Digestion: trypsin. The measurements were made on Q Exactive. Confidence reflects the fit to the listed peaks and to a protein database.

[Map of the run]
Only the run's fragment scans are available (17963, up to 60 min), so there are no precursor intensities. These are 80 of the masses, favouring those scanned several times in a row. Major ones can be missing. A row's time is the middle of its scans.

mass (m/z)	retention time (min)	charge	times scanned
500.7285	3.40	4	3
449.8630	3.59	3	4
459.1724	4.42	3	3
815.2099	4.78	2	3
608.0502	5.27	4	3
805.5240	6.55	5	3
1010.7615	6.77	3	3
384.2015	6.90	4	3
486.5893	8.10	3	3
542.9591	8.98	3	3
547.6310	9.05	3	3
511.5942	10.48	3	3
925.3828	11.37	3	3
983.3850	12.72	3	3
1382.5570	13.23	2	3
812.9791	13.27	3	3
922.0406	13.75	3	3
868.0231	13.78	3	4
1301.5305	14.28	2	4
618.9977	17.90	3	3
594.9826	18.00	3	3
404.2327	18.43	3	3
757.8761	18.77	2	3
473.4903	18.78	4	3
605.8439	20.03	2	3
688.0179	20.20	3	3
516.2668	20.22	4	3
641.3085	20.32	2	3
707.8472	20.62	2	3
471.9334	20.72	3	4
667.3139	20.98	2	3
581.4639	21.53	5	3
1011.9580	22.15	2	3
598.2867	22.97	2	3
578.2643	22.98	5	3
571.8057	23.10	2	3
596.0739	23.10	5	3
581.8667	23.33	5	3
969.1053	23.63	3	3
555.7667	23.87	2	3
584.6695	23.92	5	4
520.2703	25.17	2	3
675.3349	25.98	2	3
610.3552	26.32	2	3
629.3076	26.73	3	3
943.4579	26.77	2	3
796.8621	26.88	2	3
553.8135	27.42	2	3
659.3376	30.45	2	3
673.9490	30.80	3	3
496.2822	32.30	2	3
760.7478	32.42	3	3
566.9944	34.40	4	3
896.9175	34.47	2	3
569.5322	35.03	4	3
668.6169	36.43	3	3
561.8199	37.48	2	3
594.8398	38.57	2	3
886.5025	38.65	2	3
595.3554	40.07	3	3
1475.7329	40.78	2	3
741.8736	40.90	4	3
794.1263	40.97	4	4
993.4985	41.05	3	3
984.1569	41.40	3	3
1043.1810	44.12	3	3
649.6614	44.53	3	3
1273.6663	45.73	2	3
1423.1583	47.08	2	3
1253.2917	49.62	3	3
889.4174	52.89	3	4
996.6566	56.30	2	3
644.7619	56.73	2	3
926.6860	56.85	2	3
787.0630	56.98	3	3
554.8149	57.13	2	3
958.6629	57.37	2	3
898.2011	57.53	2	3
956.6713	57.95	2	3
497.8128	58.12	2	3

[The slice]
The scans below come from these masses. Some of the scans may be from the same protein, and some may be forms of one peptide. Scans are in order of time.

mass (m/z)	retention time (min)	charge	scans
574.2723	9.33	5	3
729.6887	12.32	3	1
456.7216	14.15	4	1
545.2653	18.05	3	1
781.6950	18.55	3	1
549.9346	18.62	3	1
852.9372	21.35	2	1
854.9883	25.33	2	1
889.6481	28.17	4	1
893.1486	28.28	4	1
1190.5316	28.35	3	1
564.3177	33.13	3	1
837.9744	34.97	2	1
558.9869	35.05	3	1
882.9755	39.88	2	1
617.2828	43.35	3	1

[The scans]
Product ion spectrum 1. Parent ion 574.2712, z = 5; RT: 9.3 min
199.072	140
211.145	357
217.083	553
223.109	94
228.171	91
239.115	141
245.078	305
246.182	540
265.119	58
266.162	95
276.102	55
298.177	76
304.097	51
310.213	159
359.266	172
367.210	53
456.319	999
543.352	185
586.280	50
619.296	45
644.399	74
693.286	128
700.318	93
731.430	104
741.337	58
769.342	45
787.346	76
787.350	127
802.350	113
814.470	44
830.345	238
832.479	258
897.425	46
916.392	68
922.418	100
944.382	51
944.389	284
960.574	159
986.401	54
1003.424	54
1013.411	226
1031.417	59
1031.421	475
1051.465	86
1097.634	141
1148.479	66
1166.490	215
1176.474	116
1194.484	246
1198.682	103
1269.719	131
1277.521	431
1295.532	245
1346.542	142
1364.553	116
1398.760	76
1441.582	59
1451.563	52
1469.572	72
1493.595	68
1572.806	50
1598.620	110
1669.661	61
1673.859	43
Best candidate: DEYERHNSYTC[Propionamide]EATHKTSTSPIVK
Probability: 0.90
Peak annotations: internal-PI (211.145), a2 (217.083), y2-H2O (228.171), internal-TH (239.115), b2 (245.078), y2 (246.182), internal-YT (265.119), internal-HK (266.162), internal-TC[Propionamide] (276.102), internal-SPI (298.177), internal-C[Propionamide]E (304.097), internal-PIV (310.213), y3 (359.266), internal-THK (367.210), y4 (456.319), y5 (543.352), y6 (644.399), b5 (693.286), y7 (731.430), a6 (802.350), y8-H2O (814.470), b6 (830.345), y8 (832.479), a7 (916.392), b7 (944.389), y9 (960.574), a8 (1003.424), b8-H2O (1013.411), b8 (1031.417), y10 (1097.634), a9 (1166.490), b9-H2O (1176.474), b9 (1194.484), y11 (1198.682), y12 (1269.719), b10-H2O (1277.521), b10 (1295.532), y13 (1398.760), a11 (1441.582), b11-H2O (1451.563), b11 (1469.572), y14 (1572.806), b12 (1598.620), b13 (1669.661), y15 (1673.859)

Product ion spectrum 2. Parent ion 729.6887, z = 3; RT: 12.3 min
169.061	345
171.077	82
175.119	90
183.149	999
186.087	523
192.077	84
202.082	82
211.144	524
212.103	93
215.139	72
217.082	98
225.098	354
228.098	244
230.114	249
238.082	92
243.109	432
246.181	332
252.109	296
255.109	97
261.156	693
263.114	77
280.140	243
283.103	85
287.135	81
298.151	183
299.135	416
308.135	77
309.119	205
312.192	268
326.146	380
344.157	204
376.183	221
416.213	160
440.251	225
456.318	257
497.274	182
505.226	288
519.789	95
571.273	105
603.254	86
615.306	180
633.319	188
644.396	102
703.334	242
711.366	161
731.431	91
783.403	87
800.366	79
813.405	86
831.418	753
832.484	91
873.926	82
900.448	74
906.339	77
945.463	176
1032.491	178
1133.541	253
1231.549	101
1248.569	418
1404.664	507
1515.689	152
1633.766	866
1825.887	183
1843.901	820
Best candidate: ANGTPITQGVDTSNPTKEDNK
Probability: 0.99
Peak annotations: b2-NH3 (169.061), internal-PI-CO (183.149), b2 (186.087), internal-SN (202.082), internal-PI (211.144), internal-NP (212.103), internal-IT (215.139), internal-DT (217.082), b3-H2O (225.098), internal-TQ (230.114), b3 (243.109), y2 (261.156), internal-TQG (287.135), internal-SNP (299.135), internal-TPI (312.192), b4-H2O (326.146), b4 (344.157), y3 (376.183), y7 2+ (416.213), internal-PITQ (440.251), internal-PITQG (497.274), y4 (505.226), internal-PTKED (571.273), y5-H2O (615.306), y5 (633.319), b8 (783.403), y7-H2O (813.405), y7 (831.418), y16 2+ (873.926), y8 (945.463), y9 (1032.491), y10 (1133.541), y11-NH3 (1231.549), y11 (1248.569), y13 (1404.664), y14-NH3 (1515.689), y15 (1633.766), y17-H2O (1825.887), y17 (1843.901)

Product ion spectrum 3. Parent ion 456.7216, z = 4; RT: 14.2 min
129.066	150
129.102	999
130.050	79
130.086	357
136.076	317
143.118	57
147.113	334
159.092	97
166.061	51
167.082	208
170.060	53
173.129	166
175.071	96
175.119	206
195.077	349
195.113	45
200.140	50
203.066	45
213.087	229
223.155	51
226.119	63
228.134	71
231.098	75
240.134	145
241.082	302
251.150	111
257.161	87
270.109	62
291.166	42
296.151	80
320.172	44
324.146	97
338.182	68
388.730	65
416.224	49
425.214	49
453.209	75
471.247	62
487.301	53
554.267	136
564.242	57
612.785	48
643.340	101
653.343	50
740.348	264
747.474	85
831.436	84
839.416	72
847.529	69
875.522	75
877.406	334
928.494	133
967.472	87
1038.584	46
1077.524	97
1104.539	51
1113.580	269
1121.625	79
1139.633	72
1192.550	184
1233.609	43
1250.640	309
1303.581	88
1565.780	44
Best candidate: EEDSLHWQRPGDVQK
Probability: 0.90
Peak annotations: y1-H2O (129.102), y1-NH3 (130.086), y1 (147.113), imm(W) (159.092), a2 (231.098), b2-H2O (241.082), y2-H2O (257.161), internal-PGD (270.109), internal-SLH-H2O (320.172), internal-SLH (338.182), internal-DSLH (453.209), internal-WQR (471.247), y6 (643.340), y9 (1113.580), y10-NH3 (1233.609), y10 (1250.640), y13 (1565.780)

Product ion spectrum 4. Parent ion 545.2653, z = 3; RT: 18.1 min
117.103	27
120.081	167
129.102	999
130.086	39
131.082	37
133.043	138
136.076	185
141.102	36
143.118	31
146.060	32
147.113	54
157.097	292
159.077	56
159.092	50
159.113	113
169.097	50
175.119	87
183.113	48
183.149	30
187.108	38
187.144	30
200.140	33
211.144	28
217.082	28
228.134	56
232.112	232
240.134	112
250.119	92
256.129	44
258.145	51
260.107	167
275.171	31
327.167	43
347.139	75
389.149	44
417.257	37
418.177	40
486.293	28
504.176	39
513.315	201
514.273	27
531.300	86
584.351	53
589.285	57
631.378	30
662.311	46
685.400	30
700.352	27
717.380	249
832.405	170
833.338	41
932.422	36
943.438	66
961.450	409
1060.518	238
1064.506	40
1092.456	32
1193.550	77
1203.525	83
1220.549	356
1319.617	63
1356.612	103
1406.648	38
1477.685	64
Best candidate: GVASVC[Carbamidomethyl]VEDWNNRK
Probability: 0.99
Peak annotations: a2 (129.102), y1-NH3 (130.086), internal-AS-CO (131.082), imm(C(cam)) (133.043), y1 (147.113), b2 (157.097), internal-AS (159.077), imm(W) (159.092), internal-SV-CO (159.113), internal-SV-H2O (169.097), internal-SV (187.108), a3 (200.140), b3 (228.134), internal-VC[Carbamidomethyl]-CO (232.112), internal-VAS-H2O (240.134), internal-VAS (258.145), internal-VC[Carbamidomethyl] (260.107), internal-SVC[Carbamidomethyl] (347.139), internal-C[Carbamidomethyl]VE (389.149), y3 (417.257), internal-ASVC[Carbamidomethyl] (418.177), internal-C[Carbamidomethyl]VED (504.176), y4-NH3 (514.273), y4 (531.300), y5-NH3 (700.352), y5 (717.380), y6 (832.405), y7-H2O (943.438), y7 (961.450), y8 (1060.518), y9-NH3 (1203.525), y9 (1220.549), y10 (1319.617), y11 (1406.648), y12 (1477.685)

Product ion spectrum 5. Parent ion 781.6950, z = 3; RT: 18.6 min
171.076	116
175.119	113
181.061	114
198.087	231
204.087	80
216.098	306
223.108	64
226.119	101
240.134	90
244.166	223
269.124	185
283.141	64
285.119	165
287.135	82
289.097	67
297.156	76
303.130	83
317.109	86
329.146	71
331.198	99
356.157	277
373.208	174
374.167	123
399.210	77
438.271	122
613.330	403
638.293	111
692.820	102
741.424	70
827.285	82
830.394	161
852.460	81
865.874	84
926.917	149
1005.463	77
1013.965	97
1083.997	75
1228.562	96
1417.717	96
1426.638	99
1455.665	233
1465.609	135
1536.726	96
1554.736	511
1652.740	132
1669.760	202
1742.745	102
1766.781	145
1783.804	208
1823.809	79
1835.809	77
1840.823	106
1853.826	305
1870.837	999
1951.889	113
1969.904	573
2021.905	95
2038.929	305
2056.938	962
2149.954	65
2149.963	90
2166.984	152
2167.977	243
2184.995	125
Best candidate: ASQSVSNDVAWYQQKPGQSPK plus a calcium ion in place of two protons (+37.947 Da), site not determined
Probability: 0.90
Peak annotations: internal-SQ-H2O (198.087), internal-SQ (216.098), y2 (244.166), b3-H2O (269.124), internal-PGQ (283.141), internal-SQS-H2O (285.119), b3 (287.135), internal-SQS (303.130), y3 (331.198), b4-H2O (356.157), b4 (374.167), y6 (613.330), y7 (741.424), b8 (827.285), y8-NH3 (852.460), b15 2+ (865.874), y16-H2O 2+ (926.917), y19-H2O 2+ (1083.997), y12 (1417.717), y14-NH3 (1652.740), y14 (1669.760), y15-NH3 (1766.781), y15 (1783.804), y16-NH3 (1853.826), y16 (1870.837), y17-H2O (1951.889), y17 (1969.904), y18-H2O (2038.929), y18 (2056.938), y19-H2O (2166.984), y19-NH3 (2167.977), y19 (2184.995)

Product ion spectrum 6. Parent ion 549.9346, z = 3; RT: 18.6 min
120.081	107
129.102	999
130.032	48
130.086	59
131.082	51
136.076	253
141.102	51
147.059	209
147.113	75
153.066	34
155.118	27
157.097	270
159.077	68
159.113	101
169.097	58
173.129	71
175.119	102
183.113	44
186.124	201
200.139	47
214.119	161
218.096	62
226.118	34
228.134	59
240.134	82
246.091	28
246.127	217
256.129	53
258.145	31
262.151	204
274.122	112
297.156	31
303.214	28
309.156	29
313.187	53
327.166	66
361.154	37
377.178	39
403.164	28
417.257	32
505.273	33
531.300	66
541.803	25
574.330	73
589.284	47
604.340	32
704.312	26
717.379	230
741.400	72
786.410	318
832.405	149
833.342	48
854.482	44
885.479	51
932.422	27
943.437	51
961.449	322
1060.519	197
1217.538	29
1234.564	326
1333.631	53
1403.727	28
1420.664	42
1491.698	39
Compared with scan 4, the neutral mass is about 14.01 Da heavier. Shared peaks include that scan's b3, y1, y3, y4, y5, y6, y7 and y8. Shifted by that mass: that scan's y9 to 1234.564, y10 to 1333.631, y11 to 1420.664, y12 to 1491.698.
Best candidate: GVASVC[Propionamide]VEDWNNRK
Probability: 0.90
Peak annotations: a2 (129.102), y1-NH3 (130.086), internal-AS-CO (131.082), y1 (147.113), b2 (157.097), internal-AS (159.077), a3 (200.139), b3 (228.134), internal-VAS-H2O (240.134), internal-VC[Propionamide]-CO (246.127), internal-VAS (258.145), internal-VC[Propionamide] (274.122), b4-H2O (297.156), y2 (303.214), internal-SVC[Propionamide] (361.154), internal-C[Propionamide]VE (403.164), y3 (417.257), y4 (531.300), y5 (717.379), y6 (832.405), y7-H2O (943.437), y7 (961.449), y8 (1060.519), y9-NH3 (1217.538), y9 (1234.564), y10 (1333.631), y11 (1420.664), y12 (1491.698)

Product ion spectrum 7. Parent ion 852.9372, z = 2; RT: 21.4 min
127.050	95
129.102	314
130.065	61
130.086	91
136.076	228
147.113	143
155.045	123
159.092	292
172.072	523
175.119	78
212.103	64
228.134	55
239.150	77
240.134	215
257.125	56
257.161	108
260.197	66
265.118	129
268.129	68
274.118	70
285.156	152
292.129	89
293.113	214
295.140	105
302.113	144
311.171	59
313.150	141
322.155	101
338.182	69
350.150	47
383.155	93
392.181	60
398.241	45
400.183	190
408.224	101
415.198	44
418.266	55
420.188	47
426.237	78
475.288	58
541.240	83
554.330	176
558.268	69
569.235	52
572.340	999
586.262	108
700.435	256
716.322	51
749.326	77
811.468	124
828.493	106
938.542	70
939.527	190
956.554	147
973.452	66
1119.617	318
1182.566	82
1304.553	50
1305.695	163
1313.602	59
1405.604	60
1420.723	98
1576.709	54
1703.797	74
Best candidate: GNLDWYQQKPGGTIK
Probability: 0.99
Peak annotations: y1-H2O (129.102), y1-NH3 (130.086), imm(Y) (136.076), y1 (147.113), b2-NH3 (155.045), imm(W) (159.092), b2 (172.072), internal-PGG (212.103), internal-NL (228.134), internal-QQ (257.125), a3 (257.161), y2 (260.197), b3-NH3 (268.129), internal-DW-CO (274.118), b3 (285.156), internal-YQ (292.129), internal-DW (302.113), internal-PGGT (313.150), internal-WY-CO (322.155), internal-WY (350.150), b4-NH3 (383.155), b4 (400.183), internal-LDW (415.198), y4 (418.266), internal-YQQ (420.188), internal-PGGTI (426.237), y5 (475.288), y6-H2O (554.330), b9-H2O 2+ (558.268), b5-NH3 (569.235), y6 (572.340), b5 (586.262), y7 (700.435), b6 (749.326), y8-NH3 (811.468), y8 (828.493), y9-H2O (938.542), y9-NH3 (939.527), y9 (956.554), y10 (1119.617), y11 (1305.695), y12 (1420.723)

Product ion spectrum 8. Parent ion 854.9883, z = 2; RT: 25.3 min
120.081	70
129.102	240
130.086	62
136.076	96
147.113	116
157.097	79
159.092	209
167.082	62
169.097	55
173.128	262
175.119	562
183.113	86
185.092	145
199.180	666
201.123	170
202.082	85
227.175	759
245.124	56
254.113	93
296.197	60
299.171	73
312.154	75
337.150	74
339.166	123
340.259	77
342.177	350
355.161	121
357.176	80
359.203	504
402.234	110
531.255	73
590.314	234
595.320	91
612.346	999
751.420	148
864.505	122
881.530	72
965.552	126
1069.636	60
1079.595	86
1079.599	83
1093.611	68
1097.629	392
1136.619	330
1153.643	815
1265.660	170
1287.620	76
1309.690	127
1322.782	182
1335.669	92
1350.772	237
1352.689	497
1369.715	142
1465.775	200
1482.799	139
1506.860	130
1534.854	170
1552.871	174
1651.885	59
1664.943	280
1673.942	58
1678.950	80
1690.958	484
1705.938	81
Best candidate: LLISEGNTLRPGVPSR
Probability: 0.90
Peak annotations: internal-GV-CO (129.102), internal-GV (157.097), internal-PS-H2O (167.082), internal-IS-CO (173.128), y1 (175.119), internal-IS-H2O (183.113), internal-PS (185.092), a2 (199.180), internal-IS (201.123), b2 (227.175), y2-NH3 (245.124), b3 (340.259), y3-NH3 (342.177), y3 (359.203), y6-NH3 (595.320), y6 (612.346), y7-NH3 (751.420), y8-NH3 (864.505), y8 (881.530), y9-NH3 (965.552), a10 (1069.636), y10-NH3 (1079.595), b10 (1097.629), y11-NH3 (1136.619), y11 (1153.643), y12-NH3 (1265.660), a13 (1322.782), b13 (1350.772), y13-NH3 (1352.689), y13 (1369.715), y14-NH3 (1465.775), y14 (1482.799), a15 (1506.860), b15 (1534.854)

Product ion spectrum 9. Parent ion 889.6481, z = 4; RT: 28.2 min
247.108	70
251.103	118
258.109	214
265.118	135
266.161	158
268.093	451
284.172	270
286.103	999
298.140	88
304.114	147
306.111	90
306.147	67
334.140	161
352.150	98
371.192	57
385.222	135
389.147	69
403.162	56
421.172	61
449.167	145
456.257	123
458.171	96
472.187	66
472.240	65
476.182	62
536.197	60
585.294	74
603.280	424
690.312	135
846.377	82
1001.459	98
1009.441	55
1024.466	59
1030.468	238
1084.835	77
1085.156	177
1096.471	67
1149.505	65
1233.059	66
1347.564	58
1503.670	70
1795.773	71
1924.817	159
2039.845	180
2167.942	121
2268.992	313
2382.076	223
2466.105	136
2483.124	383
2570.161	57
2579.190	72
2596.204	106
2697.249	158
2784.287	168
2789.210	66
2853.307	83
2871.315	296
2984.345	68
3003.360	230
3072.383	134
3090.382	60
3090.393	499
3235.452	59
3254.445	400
Best candidate: DSTYSMSSTLTLTKDEYERHNSYTC[Carbamidomethyl]EATHK
Probability: 0.99
Peak annotations: internal-TY-H2O (247.108), internal-YS (251.103), internal-TY (265.118), y2-H2O (266.161), y2 (284.172), b3-H2O (286.103), b3 (304.114), internal-SMS (306.111), internal-STY-H2O (334.140), internal-STY (352.150), y3 (385.222), b4-H2O (449.167), y4 (456.257), b5-H2O (536.197), y5 (585.294), y7 (846.377), y25 3+ (1001.459), y8 (1009.441), y26 3+ (1030.468), y27 3+ (1084.835), y9 (1096.471), y20-H2O 2+ (1233.059), y11 (1347.564), y12 (1503.670), y14 (1795.773), y15 (1924.817), y16 (2039.845), y17 (2167.942), y18 (2268.992), y19 (2382.076), y20-NH3 (2466.105), y20 (2483.124), y21-NH3 (2579.190), y21 (2596.204), y22 (2697.249), y23 (2784.287), y24-H2O (2853.307), y24 (2871.315), y25-H2O (2984.345), y26-NH3 (3072.383), y27-NH3 (3235.452)

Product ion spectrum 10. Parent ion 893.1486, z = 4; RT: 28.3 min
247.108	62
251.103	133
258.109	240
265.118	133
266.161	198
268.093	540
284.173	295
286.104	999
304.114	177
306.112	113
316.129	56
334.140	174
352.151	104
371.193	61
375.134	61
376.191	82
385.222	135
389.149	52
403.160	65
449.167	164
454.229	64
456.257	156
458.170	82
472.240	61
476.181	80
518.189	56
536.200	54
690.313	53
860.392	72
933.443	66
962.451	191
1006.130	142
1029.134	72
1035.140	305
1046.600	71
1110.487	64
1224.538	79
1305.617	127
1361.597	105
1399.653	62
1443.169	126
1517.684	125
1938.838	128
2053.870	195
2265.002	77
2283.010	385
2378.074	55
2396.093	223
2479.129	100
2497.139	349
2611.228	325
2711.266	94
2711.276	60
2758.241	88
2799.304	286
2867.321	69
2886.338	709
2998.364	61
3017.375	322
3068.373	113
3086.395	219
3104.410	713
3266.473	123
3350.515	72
Relative to scan 9, the neutral mass is about 14.00 Da heavier. The peaks in common include scan 9's b3, y2, y3 and y4. Shifted by that mass: that scan's y7 to 860.392, y9 to 1110.487, y12 to 1517.684, y15 to 1938.838, y16 to 2053.870.
Best candidate: DSTYSMSSTLTLTKDEYERHNSYTC[Propionamide]EATHK
Probability: 0.70
Peak annotations: internal-TY-H2O (247.108), internal-YS (251.103), internal-TY (265.118), y2-H2O (266.161), y2 (284.173), b3-H2O (286.104), b3 (304.114), internal-SMS (306.112), internal-STY-H2O (334.140), internal-STY (352.151), internal-C[Propionamide]EA (375.134), y3 (385.222), b4-H2O (449.167), y4 (456.257), internal-TC[Propionamide]EA (476.181), b5-H2O (536.200), y7 (860.392), y23 3+ (933.443), y24 3+ (962.451), y25 3+ (1006.130), y26 3+ (1035.140), y9 (1110.487), y10 (1224.538), y21 2+ (1305.617), y11 (1361.597), y23 2+ (1399.653), y24 2+ (1443.169), y12 (1517.684), y15 (1938.838), y16 (2053.870), y18-H2O (2265.002), y18 (2283.010), y19-H2O (2378.074), y19 (2396.093), y20-H2O (2479.129), y20 (2497.139), y22 (2711.276), y24-H2O (2867.321), y25-H2O (2998.364), y26-NH3 (3086.395), y27 (3266.473), y28-NH3 (3350.515)

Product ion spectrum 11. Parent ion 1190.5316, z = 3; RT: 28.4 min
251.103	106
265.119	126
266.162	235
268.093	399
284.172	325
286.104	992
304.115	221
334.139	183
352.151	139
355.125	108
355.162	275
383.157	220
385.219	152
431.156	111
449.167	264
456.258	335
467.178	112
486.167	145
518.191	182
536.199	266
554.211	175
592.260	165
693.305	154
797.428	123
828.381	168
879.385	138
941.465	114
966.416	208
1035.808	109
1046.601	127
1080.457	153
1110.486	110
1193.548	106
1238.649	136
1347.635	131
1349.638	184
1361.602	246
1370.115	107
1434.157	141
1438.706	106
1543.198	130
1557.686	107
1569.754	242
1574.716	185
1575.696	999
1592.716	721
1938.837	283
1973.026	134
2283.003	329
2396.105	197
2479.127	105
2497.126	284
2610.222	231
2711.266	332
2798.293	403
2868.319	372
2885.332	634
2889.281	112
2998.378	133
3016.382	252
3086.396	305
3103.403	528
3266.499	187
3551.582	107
Relative to scan 9, this peptide measures about 14.01 Da heavier. Recurring here: scan 9's b3, y2, y3 and y4. Moved by the same mass: scan 9's y9 to 1110.486, y11 to 1361.602, y15 to 1938.837, y18 to 2283.003, y19 to 2396.105.
Best candidate: DSTYSMSSTLTLTKDEYERHNSYTC[Carbamidomethyl]E[Methyl]ATHK
Probability: 0.75
Peak annotations: internal-YS (251.103), internal-TY (265.119), y2-H2O (266.162), y2 (284.172), b3-H2O (286.104), b3 (304.115), internal-STY-H2O (334.139), internal-STY (352.151), y3 (385.219), b4-H2O (449.167), y4 (456.258), b4 (467.178), b5-H2O (536.199), b5 (554.211), y9 (1110.486), y22-NH3 2+ (1347.635), y11 (1361.602), y24-H2O 2+ (1434.157), y26-H2O 2+ (1543.198), b26 2+ (1557.686), y15 (1938.837), y18 (2283.003), y19 (2396.105), y20-H2O (2479.127), y20 (2497.126), y21 (2610.222), y22 (2711.266), y23 (2798.293), y24-NH3 (2868.319), y24 (2885.332), y25-H2O (2998.378), y25 (3016.382), y26-NH3 (3086.396), y26 (3103.403), y27 (3266.499)

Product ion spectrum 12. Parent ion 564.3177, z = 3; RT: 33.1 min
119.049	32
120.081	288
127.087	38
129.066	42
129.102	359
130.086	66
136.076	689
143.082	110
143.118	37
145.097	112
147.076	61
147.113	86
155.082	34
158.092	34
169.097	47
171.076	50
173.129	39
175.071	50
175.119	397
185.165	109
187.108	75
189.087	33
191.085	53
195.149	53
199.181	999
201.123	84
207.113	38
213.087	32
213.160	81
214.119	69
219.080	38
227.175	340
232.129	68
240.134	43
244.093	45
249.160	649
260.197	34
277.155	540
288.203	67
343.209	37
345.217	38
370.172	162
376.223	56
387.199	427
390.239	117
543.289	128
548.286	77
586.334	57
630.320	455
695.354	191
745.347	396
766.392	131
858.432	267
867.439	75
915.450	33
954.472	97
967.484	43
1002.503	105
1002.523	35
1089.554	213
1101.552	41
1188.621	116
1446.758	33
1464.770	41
Best candidate: unidentified

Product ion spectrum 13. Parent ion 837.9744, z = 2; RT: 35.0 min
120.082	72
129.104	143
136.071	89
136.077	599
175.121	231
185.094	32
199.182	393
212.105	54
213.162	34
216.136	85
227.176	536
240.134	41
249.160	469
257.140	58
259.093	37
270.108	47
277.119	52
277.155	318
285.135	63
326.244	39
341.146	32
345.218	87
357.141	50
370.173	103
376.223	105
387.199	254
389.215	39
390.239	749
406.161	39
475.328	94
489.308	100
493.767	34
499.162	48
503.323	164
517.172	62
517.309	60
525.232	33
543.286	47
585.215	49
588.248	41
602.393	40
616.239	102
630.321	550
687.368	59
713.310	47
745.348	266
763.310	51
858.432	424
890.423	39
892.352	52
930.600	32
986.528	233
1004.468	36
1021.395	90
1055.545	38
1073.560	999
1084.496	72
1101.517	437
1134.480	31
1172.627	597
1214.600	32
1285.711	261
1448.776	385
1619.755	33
Best candidate: LIYLVSKLDSGVPDR
Probability: 0.99
Peak annotations: imm(Y) (136.077), y1 (175.121), a2 (199.182), internal-LV (213.162), internal-SK (216.136), b2 (227.176), internal-IY-CO (249.160), internal-IY (277.155), y3-NH3 (370.173), internal-YLV (376.223), y3 (387.199), b3 (390.239), a4 (475.328), internal-IYLV (489.308), y9 2+ (493.767), b4 (503.323), y5 (543.286), b5 (602.393), y6 (630.321), y7 (745.348), y8 (858.432), b8 (930.600), y9 (986.528), y10-H2O (1055.545), y10 (1073.560), y11 (1172.627), y12 (1285.711), y13 (1448.776)

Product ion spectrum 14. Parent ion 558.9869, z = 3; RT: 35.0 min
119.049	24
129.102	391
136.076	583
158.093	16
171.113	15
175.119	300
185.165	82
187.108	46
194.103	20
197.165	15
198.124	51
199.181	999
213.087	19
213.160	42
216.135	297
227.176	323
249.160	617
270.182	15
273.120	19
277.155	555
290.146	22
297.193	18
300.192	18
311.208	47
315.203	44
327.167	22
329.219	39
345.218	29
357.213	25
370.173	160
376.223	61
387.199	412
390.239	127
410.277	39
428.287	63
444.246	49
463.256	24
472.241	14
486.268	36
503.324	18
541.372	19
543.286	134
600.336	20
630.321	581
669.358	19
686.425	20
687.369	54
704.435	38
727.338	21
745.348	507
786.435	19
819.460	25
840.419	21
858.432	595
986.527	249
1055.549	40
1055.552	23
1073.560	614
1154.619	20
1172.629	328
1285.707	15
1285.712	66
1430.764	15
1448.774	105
The same neutral mass as scan 13, at another charge and at about the same time. Recurring here: scan 13's y6, y7, y8, y9, y10, y11, y12 and y13.
Best candidate: LIYLVSKLDSGVPDR
Probability: 0.99
Peak annotations: imm(Y) (136.076), y1-NH3 (158.093), y1 (175.119), internal-LV-CO (185.165), internal-VS (187.108), y3 2+ (194.103), internal-SK-H2O (198.124), a2 (199.181), internal-PD (213.087), internal-LV (213.160), internal-SK (216.135), b2 (227.176), internal-IY-CO (249.160), y2-NH3 (273.120), internal-IY (277.155), y2 (290.146), internal-VSK-H2O (297.193), internal-LVS (300.192), internal-SKL-H2O (311.208), internal-VSK (315.203), internal-SKL (329.219), internal-KLD (357.213), y3-NH3 (370.173), internal-YLV (376.223), y3 (387.199), b3 (390.239), internal-LVSK (428.287), internal-SKLD (444.246), internal-YLVS (463.256), y4 (486.268), b4 (503.324), y5 (543.286), y6 (630.321), y7-H2O (727.338), y7 (745.348), y8-H2O (840.419), y8 (858.432), y9 (986.527), y10-H2O (1055.549), y10 (1073.560), y11-H2O (1154.619), y11 (1172.629), y12 (1285.712), y13-H2O (1430.764), y13 (1448.774)

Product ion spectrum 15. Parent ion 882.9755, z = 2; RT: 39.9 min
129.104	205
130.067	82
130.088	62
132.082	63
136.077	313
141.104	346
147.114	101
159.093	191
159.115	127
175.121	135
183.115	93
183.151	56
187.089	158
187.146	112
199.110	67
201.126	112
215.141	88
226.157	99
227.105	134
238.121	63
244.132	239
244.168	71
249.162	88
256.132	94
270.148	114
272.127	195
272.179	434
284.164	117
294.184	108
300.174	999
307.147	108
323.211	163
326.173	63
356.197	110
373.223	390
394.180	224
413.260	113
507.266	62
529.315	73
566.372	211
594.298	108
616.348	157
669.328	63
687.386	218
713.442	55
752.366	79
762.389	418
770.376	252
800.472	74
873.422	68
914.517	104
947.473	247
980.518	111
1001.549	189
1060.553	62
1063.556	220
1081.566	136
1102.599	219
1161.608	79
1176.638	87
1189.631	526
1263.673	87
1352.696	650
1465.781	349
Best candidate: LWIYSTSNLASGVPTR
Probability: 0.90
Peak annotations: imm(Y) (136.077), imm(W) (159.093), y1 (175.121), internal-PT (199.110), internal-SGV (244.132), a2 (272.179), b2 (300.174), y3-NH3 (356.197), y3 (373.223), b3 (413.260), y5 (529.315), y6 (616.348), y7 (687.386), y8 (800.472), y9 (914.517), b8-H2O (947.473), y10 (1001.549), b9-H2O (1060.553), y11 (1102.599), y12 (1189.631), y13 (1352.696), y14 (1465.781)

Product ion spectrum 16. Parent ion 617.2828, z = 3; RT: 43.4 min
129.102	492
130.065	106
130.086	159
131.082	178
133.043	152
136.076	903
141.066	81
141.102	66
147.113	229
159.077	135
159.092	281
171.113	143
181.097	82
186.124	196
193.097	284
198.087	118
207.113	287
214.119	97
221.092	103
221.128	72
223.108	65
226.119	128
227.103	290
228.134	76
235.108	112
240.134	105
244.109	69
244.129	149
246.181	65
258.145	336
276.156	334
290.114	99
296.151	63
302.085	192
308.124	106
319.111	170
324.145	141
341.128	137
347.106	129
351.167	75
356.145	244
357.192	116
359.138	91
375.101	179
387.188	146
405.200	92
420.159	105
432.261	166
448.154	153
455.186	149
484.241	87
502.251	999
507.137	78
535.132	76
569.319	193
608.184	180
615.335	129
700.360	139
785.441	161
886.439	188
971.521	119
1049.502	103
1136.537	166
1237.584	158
Best candidate: ASGYSFTSYWMHWVK
Probability: 0.99
Peak annotations: y1-H2O (129.102), y1-NH3 (130.086), a2 (131.082), imm(Y) (136.076), b2-H2O (141.066), y1 (147.113), b2 (159.077), imm(W) (159.092), b3-H2O (198.087), y2 (246.181), internal-SGY-H2O (290.114), internal-SGY (308.124), y3 (432.261), internal-WMH (455.186), y4 (569.319), y5 (700.360), y6 (886.439), y7 (1049.502), y8 (1136.537), y9 (1237.584)

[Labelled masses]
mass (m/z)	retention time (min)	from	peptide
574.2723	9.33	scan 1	DEYERHNSYTC[Propionamide]EATHKTSTSPIVK
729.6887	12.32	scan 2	ANGTPITQGVDTSNPTKEDNK
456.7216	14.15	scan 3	EEDSLHWQRPGDVQK
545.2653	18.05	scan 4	GVASVC[Carbamidomethyl]VEDWNNRK
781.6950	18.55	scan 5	ASQSVSNDVAWYQQKPGQSPK with a calcium ion in place of two protons (+37.947 Da) (unlocalised)
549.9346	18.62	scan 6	GVASVC[Propionamide]VEDWNNRK
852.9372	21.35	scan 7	GNLDWYQQKPGGTIK
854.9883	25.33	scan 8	LLISEGNTLRPGVPSR
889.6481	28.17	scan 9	DSTYSMSSTLTLTKDEYERHNSYTC[Carbamidomethyl]EATHK
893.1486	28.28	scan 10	DSTYSMSSTLTLTKDEYERHNSYTC[Propionamide]EATHK (uncertain)
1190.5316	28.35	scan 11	DSTYSMSSTLTLTKDEYERHNSYTC[Carbamidomethyl]E[Methyl]ATHK (uncertain)
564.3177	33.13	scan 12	not assigned
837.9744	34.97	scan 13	LIYLVSKLDSGVPDR
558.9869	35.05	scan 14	LIYLVSKLDSGVPDR
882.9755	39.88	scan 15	LWIYSTSNLASGVPTR
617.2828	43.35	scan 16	ASGYSFTSYWMHWVK